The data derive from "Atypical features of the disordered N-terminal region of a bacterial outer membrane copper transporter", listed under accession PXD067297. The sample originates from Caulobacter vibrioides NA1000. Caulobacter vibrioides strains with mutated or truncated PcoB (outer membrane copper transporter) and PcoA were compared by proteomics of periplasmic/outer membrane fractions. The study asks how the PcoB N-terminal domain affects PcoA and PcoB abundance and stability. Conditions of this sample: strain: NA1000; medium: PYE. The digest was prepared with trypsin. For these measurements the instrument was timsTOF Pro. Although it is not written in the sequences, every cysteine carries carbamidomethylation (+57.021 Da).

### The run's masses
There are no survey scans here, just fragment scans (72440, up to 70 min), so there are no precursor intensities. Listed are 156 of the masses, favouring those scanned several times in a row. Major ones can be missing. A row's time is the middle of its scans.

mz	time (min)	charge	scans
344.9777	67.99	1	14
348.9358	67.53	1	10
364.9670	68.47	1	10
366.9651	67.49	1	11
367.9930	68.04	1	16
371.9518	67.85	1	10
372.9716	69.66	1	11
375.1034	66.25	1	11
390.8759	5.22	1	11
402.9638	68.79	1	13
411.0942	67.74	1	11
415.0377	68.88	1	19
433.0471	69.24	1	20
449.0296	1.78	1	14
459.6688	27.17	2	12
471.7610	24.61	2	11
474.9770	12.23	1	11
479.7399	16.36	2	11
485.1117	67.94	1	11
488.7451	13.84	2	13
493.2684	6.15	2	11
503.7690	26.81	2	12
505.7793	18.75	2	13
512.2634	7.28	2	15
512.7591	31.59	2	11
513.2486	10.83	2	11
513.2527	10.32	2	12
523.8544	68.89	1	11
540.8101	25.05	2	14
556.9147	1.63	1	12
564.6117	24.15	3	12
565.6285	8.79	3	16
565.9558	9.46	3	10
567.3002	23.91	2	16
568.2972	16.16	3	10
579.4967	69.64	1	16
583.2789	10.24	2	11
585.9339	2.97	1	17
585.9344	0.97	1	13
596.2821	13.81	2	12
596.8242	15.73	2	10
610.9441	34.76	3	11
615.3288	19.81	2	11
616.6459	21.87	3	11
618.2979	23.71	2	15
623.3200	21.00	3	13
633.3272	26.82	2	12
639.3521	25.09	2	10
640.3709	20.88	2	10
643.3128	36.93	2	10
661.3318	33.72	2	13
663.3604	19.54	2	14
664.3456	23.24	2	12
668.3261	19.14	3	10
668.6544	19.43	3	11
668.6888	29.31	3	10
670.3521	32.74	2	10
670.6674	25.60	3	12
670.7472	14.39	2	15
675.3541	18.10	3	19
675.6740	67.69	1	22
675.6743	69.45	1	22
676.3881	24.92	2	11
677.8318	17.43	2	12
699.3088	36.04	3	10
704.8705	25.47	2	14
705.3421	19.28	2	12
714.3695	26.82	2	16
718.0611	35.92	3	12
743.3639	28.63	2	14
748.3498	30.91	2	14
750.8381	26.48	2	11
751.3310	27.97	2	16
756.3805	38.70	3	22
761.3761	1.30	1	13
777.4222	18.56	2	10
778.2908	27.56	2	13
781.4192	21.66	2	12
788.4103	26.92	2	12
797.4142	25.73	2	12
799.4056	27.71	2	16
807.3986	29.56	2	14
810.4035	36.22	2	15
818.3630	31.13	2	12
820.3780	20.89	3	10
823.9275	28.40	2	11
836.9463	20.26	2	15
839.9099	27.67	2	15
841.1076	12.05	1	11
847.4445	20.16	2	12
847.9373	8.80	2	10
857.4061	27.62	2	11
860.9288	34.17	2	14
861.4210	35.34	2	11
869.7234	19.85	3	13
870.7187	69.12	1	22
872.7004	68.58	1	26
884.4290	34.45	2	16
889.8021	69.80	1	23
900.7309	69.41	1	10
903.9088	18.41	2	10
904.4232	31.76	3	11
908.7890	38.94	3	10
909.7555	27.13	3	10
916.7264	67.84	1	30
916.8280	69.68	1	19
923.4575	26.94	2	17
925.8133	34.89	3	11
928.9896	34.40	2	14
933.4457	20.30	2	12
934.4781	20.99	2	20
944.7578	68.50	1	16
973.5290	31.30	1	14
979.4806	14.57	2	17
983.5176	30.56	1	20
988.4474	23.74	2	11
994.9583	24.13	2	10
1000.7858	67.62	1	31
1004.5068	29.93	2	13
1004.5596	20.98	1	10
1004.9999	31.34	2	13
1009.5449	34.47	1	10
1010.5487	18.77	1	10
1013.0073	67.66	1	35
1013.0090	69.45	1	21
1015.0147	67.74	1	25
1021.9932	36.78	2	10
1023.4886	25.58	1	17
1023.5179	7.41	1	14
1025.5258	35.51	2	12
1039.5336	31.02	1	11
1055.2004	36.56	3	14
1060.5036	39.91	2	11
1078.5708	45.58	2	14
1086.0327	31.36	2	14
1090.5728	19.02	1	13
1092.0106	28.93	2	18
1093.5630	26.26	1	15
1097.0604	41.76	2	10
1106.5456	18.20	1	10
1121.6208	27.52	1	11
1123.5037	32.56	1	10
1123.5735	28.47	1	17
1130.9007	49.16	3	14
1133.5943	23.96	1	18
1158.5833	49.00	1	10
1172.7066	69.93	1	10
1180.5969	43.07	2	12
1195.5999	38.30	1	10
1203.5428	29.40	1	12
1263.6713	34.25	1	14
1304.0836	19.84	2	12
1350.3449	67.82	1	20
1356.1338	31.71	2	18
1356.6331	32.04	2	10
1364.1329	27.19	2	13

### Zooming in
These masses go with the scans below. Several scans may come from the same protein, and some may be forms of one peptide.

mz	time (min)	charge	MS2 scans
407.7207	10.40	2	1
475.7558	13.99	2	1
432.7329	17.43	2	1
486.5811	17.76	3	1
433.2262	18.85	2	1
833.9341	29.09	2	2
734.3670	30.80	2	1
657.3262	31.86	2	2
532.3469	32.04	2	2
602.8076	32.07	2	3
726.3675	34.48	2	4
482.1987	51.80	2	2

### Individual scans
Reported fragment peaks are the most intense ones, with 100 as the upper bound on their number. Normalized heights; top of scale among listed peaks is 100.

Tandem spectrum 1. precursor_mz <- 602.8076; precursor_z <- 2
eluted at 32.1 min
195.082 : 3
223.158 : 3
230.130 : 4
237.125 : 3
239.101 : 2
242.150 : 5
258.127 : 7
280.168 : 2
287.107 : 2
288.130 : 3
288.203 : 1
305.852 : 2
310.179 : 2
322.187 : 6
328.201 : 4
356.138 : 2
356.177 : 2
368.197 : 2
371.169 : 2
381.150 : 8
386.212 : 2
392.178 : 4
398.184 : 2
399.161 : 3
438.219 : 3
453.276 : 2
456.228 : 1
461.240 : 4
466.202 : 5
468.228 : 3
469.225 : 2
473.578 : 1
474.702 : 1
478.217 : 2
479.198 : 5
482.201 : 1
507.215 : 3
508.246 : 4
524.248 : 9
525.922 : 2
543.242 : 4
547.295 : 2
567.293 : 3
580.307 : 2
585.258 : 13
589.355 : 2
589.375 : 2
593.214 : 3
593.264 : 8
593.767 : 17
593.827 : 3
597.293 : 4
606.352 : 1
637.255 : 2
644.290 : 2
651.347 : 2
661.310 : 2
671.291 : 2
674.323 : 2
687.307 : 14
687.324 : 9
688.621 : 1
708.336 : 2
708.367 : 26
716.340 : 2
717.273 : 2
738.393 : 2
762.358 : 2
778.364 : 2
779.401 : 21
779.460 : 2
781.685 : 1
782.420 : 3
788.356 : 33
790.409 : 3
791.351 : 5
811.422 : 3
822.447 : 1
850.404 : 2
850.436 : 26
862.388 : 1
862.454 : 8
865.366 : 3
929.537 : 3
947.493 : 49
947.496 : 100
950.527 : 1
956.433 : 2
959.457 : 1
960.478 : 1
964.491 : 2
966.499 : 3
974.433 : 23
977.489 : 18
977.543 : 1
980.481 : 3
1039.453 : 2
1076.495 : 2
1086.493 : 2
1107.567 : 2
Candidate peptides:
  AWPAAGALYER - 99%
Source protein: Endoglucanase H (CCNA_02137, A0A0H3C9N9)
Assignments: 947.496: y9 | 850.436: y8 | 708.367: y6 | 779.401: y7 | 258.127: b2 | 242.150: int GAL | 230.130: a2 | 567.293: y10(2+) | 580.307: y4 | 651.347: y5 | 738.393: b8
Apparently also in the isolation window: QTWTYSDFR (2+), giving 322.187: y2 | 524.248: y4 | 687.307: y5 | 788.356: y6 | 974.433: y7

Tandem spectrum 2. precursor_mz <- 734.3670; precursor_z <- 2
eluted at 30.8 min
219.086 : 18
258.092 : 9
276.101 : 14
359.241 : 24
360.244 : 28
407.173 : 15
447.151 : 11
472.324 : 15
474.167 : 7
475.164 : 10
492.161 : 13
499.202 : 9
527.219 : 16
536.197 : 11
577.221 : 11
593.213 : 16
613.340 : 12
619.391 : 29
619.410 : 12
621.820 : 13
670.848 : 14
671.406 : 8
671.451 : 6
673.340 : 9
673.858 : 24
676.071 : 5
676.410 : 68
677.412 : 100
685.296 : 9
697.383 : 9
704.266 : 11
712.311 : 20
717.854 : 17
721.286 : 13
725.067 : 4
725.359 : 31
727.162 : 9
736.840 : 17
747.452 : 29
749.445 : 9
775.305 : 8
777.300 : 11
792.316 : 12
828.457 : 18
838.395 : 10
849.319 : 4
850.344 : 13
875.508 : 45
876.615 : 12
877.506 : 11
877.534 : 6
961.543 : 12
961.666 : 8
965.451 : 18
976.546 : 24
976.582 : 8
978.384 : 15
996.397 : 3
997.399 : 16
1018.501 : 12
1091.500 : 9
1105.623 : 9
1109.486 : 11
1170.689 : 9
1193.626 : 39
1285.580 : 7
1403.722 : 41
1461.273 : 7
Candidate peptides:
  GAM[Oxidation]SETQAGFLIAR - 99%
Source protein: TolQ protein (tolQ, A0A0H3CBC4)
Assignments: 676.410: y6 | 875.508: y8 | 725.359: precursor-18(2+) | 619.391: y5 | 747.452: y7 | 359.241: y3 | 976.546: y9 | 593.213: b6 | 472.324: y4 | 978.384: b10-18 | 276.101: b3 | 721.286: b7 | 792.316: b8 | 1109.486: b11 | 704.266: b7-17 | 258.092: b3-18 | 1091.500: b11-18 | 775.305: b8-17 | 474.167: b5-18 | 996.397: b10

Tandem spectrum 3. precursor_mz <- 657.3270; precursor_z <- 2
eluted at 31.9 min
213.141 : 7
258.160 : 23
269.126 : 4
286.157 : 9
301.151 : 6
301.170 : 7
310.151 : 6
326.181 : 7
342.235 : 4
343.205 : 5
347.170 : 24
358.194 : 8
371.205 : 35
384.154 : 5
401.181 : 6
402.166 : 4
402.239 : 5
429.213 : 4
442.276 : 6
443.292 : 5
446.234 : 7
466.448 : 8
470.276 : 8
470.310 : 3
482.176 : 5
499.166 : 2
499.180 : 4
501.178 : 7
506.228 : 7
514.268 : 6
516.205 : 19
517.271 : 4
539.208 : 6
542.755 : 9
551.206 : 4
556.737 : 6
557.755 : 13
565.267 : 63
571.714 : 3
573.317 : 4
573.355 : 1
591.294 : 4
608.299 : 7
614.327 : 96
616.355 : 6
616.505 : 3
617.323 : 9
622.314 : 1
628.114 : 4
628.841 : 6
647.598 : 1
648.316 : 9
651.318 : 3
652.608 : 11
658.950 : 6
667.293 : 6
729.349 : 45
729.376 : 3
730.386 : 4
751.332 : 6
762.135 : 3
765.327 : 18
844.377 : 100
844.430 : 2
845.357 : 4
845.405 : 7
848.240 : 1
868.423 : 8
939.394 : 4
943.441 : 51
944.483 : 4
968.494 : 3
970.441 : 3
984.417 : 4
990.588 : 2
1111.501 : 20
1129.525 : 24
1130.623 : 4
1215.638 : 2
Candidate peptides:
  AIWVDDPAVGDR - 99%
Source protein: Endoglucanase H (CCNA_02137, A0A0H3C9N9)
Assignments: 844.377: y8 | 614.327: y6 | 565.267: y10(2+) | 943.441: y9 | 729.349: y7 | 371.205: b3 | 1129.525: y10 | 347.170: y3 | 258.160: int WV-28 | 1111.501: y10-18 | 516.205: int WVDD | 286.157: int WV | 648.316: precursor-18(2+) | 868.423: b8 | 470.276: b4 | 446.234: y4 | 401.181: int WVD | 514.268: int IWVD | 429.213: y4-17 | 517.271: y5

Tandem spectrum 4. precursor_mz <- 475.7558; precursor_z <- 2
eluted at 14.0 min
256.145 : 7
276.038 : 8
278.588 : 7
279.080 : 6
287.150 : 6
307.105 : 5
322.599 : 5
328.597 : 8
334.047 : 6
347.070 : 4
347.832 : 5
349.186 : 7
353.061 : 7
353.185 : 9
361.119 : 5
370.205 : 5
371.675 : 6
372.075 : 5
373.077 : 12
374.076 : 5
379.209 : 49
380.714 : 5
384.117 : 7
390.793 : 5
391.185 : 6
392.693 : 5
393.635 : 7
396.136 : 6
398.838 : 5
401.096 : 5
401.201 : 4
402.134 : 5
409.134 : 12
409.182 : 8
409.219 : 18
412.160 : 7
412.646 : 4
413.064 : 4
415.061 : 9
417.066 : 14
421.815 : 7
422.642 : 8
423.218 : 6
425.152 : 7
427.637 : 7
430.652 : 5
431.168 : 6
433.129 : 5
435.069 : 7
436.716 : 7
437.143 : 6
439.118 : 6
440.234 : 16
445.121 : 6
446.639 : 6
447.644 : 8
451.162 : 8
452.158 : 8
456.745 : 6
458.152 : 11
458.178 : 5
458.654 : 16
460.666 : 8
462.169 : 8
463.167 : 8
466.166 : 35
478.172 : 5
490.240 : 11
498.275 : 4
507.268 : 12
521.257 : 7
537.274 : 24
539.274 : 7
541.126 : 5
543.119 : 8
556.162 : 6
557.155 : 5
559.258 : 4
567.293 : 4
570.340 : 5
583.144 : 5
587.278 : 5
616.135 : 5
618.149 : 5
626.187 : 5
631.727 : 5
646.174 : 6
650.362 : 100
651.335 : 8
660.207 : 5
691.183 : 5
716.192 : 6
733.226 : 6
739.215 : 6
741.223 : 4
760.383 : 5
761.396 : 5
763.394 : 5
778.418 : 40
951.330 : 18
Candidate peptides:
  ATQLQYAR - 98%
Source protein: Endoglucanase H (CCNA_02137, A0A0H3C9N9)
Assignments: 650.362: y5 | 778.418: y6 | 537.274: y4 | 409.219: y3 | 440.234: y7(2+) | 370.205: int QLQ | 761.396: y6-17

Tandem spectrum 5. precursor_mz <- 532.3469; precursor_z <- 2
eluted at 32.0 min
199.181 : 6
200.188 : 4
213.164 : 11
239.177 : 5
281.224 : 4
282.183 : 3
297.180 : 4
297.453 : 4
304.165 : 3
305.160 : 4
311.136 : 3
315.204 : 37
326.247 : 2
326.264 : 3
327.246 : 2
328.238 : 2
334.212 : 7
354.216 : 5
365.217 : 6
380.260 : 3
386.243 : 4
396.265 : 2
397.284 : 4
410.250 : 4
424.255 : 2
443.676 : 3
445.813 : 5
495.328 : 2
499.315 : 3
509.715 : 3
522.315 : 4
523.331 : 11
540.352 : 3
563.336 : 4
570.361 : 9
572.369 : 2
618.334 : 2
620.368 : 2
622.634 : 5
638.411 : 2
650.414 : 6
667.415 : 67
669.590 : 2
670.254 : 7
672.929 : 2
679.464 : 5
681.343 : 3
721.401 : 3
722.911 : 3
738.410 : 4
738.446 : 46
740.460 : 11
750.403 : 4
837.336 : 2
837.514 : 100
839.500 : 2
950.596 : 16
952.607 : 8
Candidate peptides:
  IIVAPALAPAK - 99%
Source protein: Endoglucanase H (CCNA_02137, A0A0H3C9N9)
Assignments: 837.514: y9 | 667.415: y7 | 738.446: y8 | 315.204: y3 | 950.596: y10 | 570.361: y6 | 334.212: y7(2+) | 199.181: a2 | 397.284: b4 | 386.243: y4 | 282.183: int PAL | 499.315: y5 | 326.247: b3

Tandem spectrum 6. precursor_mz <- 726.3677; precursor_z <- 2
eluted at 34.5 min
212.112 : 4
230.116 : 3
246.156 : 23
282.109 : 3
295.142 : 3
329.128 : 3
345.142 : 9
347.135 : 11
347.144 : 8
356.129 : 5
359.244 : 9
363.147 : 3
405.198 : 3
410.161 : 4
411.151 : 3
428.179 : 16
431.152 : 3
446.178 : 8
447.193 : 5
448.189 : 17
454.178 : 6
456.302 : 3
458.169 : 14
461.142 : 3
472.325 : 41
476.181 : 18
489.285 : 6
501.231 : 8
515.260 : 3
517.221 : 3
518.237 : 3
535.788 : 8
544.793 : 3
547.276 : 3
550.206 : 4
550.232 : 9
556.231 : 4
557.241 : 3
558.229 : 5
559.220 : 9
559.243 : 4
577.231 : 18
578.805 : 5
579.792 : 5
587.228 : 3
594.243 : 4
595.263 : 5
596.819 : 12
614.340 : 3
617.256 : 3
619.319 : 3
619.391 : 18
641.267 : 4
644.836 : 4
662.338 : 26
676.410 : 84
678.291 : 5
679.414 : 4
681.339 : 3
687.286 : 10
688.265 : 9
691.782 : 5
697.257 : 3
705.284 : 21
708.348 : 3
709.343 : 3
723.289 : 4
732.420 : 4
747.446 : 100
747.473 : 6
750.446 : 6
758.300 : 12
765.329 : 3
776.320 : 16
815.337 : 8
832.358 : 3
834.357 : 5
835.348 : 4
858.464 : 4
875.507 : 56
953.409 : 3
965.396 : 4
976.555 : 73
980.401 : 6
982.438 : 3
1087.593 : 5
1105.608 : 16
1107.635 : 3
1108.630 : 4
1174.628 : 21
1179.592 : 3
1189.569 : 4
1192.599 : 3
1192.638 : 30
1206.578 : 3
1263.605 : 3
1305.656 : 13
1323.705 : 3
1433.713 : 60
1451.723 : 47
Against scan 2, the neutral mass is about 16.00 Da lighter. Shared peaks include scan 2's y3, y4, y5, y6, y7, y8 and y9. Shifted by that mass: that scan's b7 to 705.284, b8 to 776.320, b10 to 980.401.
Candidate peptides:
  GAMSETQAGFLIAR - 99%
Source protein: TolQ protein (tolQ, A0A0H3CBC4)
Assignments: 747.446: y7 | 676.410: y6 | 976.555: y9 | 875.507: y8 | 1451.723: precursor | 472.325: y4 | 1192.638: y11 | 662.338: y12(2+) | 246.156: y2 | 1174.628: y11-18 | 705.284: b7 | 476.181: b5 | 619.391: y5 | 577.231: b6 | 776.320: b8 | 1105.608: y10 | 458.169: b5-18 | 1305.656: y12-18 | 596.819: y11(2+) | 758.300: b8-18 | 347.135: b4 | 687.286: b7-18 | 359.244: y3 | 559.220: b6-18 | 688.265: b7-17 | 815.337: b9-18 | 980.401: b10 | 1087.593: y10-18 | 1189.569: b12-17 | 1206.578: b12 | 329.128: b4-18 | 544.793: y10-17(2+)

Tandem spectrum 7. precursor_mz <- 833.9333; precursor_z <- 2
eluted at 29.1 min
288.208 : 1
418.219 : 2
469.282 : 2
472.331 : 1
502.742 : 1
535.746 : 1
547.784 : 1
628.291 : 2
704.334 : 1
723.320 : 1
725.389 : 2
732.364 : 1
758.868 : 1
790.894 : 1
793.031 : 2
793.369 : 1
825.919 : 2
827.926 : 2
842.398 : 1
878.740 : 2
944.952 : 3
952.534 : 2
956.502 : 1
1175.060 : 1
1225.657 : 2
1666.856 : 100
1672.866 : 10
Candidate peptides:
  SKGAMSETQAGFLIAR - 60%
Source protein: TolQ protein (tolQ, A0A0H3CBC4), if the peptide is right
Assignments: 1666.856: precursor | 472.331: y4

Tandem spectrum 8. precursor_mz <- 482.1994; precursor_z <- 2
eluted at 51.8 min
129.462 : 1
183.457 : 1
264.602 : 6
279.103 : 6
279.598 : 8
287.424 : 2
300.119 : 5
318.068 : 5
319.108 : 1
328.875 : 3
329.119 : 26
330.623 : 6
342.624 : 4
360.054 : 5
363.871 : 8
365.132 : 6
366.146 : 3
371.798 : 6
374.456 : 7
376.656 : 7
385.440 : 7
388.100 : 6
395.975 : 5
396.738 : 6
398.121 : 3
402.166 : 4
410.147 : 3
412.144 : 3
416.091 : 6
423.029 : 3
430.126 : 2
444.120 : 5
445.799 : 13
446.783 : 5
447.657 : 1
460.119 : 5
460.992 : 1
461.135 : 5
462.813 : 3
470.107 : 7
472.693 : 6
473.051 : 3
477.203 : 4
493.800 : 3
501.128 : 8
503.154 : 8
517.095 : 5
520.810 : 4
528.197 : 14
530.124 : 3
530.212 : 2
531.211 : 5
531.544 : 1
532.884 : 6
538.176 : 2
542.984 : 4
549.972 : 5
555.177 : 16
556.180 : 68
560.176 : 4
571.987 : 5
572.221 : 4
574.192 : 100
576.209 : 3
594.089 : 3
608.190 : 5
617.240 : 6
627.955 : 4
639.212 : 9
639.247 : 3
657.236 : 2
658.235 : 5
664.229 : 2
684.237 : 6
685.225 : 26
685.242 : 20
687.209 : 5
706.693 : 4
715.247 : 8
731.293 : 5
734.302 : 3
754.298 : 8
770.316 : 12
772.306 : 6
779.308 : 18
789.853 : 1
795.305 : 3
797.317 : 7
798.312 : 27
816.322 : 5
Candidate peptides: none found

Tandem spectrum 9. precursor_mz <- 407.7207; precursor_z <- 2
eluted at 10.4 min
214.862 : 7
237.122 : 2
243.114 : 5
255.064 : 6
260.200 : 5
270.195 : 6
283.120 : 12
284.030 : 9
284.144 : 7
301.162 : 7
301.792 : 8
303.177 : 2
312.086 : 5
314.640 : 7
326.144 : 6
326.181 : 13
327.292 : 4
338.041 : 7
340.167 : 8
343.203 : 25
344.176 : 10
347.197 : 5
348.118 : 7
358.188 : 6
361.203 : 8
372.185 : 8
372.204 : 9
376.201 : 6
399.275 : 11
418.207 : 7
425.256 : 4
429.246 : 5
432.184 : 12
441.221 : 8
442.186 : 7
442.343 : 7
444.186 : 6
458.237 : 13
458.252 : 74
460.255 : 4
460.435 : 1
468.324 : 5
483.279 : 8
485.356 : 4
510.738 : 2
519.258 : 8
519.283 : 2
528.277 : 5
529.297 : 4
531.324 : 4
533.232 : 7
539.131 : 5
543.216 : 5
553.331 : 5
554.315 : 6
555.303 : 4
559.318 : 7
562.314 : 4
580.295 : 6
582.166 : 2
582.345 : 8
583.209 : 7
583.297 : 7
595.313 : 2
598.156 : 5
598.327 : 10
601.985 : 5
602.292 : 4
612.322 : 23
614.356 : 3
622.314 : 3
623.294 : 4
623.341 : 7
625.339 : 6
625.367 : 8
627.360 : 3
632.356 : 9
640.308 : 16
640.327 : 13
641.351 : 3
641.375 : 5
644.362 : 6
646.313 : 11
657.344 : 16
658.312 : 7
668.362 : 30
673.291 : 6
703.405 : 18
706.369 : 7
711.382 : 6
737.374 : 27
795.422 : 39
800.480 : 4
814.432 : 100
Candidate peptides: no reliable match

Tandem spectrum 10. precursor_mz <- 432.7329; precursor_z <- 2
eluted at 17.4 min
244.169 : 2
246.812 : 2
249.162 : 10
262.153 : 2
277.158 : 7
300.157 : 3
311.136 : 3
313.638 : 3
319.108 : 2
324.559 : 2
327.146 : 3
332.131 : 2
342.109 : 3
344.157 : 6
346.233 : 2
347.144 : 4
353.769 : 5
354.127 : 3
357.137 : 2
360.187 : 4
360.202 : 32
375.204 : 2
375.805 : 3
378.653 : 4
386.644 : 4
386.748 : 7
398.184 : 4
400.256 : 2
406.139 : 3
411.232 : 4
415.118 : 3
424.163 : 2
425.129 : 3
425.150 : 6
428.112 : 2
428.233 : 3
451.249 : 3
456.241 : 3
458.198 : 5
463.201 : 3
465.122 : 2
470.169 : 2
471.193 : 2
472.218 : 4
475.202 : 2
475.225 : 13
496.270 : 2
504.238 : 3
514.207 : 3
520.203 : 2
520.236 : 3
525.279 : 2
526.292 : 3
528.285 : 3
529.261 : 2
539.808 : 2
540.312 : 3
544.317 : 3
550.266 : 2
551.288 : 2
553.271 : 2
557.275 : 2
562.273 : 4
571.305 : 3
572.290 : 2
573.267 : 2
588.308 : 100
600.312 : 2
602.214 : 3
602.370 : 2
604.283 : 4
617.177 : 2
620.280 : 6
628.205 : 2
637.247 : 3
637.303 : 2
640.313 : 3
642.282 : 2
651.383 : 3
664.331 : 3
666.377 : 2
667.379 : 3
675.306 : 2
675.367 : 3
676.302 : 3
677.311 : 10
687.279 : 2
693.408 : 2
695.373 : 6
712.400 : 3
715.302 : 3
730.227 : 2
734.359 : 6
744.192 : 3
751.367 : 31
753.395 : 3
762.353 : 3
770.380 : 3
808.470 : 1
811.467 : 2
Candidate peptides:
  LYIDQGR - 90%
Source protein: Endoglucanase H (CCNA_02137, A0A0H3C9N9)
Assignments: 588.308: y5 | 360.202: y3 | 751.367: y6 | 475.225: y4 | 249.162: a2 | 277.158: b2 | 734.359: y6-17 | 458.198: y4-17 | 520.236: int YIDQ

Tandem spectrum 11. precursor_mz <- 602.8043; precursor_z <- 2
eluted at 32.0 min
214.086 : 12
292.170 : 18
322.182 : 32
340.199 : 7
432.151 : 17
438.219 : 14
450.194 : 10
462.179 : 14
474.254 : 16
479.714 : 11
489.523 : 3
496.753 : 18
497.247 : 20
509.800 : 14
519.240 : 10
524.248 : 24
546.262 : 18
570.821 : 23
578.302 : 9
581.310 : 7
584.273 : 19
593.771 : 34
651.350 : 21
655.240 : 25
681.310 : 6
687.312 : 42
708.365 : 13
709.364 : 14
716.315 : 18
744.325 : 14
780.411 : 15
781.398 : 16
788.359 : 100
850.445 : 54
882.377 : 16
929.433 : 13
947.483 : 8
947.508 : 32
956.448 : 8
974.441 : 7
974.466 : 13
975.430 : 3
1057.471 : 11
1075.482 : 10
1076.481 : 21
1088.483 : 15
Same precursor as scan 1 and at about the same time. Recurring here: that scan's y5, y6, y8 and y9.
Candidate peptides:
  AWPAAGALYER - 90%
Source protein: Endoglucanase H (CCNA_02137, A0A0H3C9N9)
Assignments: 850.445: y8 | 651.350: y5 | 497.247: b5 | 474.254: y9(2+) | 708.365: y6 | 450.194: y3-17 | 947.483: y9
Apparently also in the isolation window: QTWTYSDFR (2+), giving 524.248: y4 | 687.312: y5 | 788.359: y6 | 974.441: y7 | 1075.482: y8

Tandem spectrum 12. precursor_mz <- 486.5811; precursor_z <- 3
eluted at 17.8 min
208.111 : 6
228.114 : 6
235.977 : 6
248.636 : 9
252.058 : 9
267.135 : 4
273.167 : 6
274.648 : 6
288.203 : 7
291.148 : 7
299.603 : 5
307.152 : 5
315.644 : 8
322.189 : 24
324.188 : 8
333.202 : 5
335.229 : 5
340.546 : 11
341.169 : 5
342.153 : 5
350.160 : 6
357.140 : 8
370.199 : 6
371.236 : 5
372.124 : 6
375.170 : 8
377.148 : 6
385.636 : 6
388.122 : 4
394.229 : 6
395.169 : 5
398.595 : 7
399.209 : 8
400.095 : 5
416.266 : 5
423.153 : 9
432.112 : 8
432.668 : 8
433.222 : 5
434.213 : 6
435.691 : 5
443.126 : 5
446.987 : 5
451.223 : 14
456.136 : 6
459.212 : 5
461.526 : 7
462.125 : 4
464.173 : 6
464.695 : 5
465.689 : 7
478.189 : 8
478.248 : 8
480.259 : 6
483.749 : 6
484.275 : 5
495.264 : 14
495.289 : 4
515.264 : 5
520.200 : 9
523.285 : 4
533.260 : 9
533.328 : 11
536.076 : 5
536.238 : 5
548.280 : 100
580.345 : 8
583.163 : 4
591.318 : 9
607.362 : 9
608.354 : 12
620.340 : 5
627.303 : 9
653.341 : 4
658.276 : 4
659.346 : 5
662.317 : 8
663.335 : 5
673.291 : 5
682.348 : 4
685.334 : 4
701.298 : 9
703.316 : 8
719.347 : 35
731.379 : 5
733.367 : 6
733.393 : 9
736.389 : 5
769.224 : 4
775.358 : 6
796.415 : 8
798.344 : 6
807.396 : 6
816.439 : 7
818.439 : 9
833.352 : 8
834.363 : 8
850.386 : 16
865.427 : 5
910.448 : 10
Candidate peptides:
  KHQTLMGNPEFR - 99%
Source protein: Endoglucanase H (CCNA_02137, A0A0H3C9N9)
Assignments: 548.280: y4 | 719.347: y6 | 322.189: y2 | 850.386: y7 | 495.264: b4 | 451.223: y3 | 608.354: b5 | 910.448: b8 | 591.318: b5-17 | 662.317: y5 | 834.363: y7-17 M+1 | 796.415: b7 | 478.248: b4-17 | 833.352: y7-17 | 274.648: y4(2+) | 370.199: b6(2+) | 480.259: int HQTL | 433.222: y3-18

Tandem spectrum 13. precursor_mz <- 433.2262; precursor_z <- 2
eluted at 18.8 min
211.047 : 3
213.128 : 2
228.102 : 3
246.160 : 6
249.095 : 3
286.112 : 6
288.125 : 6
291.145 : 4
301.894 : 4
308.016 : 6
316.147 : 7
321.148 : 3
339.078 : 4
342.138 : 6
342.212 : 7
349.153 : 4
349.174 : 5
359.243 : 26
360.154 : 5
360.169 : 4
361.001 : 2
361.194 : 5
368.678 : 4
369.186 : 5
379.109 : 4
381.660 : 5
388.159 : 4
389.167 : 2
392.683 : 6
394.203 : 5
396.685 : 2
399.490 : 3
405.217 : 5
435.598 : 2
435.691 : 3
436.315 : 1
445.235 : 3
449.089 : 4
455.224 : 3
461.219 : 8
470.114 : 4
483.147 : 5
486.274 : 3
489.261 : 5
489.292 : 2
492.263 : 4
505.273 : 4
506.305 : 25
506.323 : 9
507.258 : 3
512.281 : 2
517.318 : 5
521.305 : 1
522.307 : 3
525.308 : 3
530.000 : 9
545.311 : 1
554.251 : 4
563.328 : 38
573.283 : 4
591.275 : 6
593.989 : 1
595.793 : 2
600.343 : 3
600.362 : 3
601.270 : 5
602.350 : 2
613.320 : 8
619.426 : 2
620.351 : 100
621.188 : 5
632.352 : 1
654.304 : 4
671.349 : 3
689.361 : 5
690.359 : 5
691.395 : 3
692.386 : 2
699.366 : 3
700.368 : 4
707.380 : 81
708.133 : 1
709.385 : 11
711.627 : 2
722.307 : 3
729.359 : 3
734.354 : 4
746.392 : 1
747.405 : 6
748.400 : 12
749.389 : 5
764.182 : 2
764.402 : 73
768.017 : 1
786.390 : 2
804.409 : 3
Candidate peptides:
  TGSGGFLAR - 90%
Source protein: Endoglucanase H (CCNA_02137, A0A0H3C9N9)
Assignments: 620.351: y6 | 707.380: y7 | 764.402: y8 | 563.328: y5 | 359.243: y3 | 506.305: y4 | 342.212: y3-17 | 246.160: y2 | 342.138: b5-18 | 690.359: y7-17 | 360.154: b5 | 689.361: y7-18 | 228.102: b3-18 | 746.392: y8-18

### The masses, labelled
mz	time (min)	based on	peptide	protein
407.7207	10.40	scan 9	unlabelled	-
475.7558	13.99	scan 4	ATQLQYAR	Endoglucanase H (A0A0H3C9N9)
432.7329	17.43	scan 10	LYIDQGR	Endoglucanase H (A0A0H3C9N9)
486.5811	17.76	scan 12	KHQTLMGNPEFR	Endoglucanase H (A0A0H3C9N9)
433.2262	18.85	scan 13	TGSGGFLAR	Endoglucanase H (A0A0H3C9N9)
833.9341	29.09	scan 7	SKGAMSETQAGFLIAR (uncertain)	tolQ, if the peptide is right
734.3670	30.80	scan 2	GAM[Oxidation]SETQAGFLIAR	tolQ
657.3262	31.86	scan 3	AIWVDDPAVGDR	Endoglucanase H (A0A0H3C9N9)
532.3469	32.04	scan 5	IIVAPALAPAK	Endoglucanase H (A0A0H3C9N9)
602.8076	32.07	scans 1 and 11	AWPAAGALYER	Endoglucanase H (A0A0H3C9N9)
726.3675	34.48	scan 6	GAMSETQAGFLIAR	tolQ
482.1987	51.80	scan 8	unlabelled	-

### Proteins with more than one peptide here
- Scans 1, 3, 4, 5, 10, 11, 12 and 13: 7 peptides of Endoglucanase H (CCNA_02137, A0A0H3C9N9). These scans cover residues 289-311, 393-401, 448-459, 607-614, 649-655 and 840-850 of its 958 residues.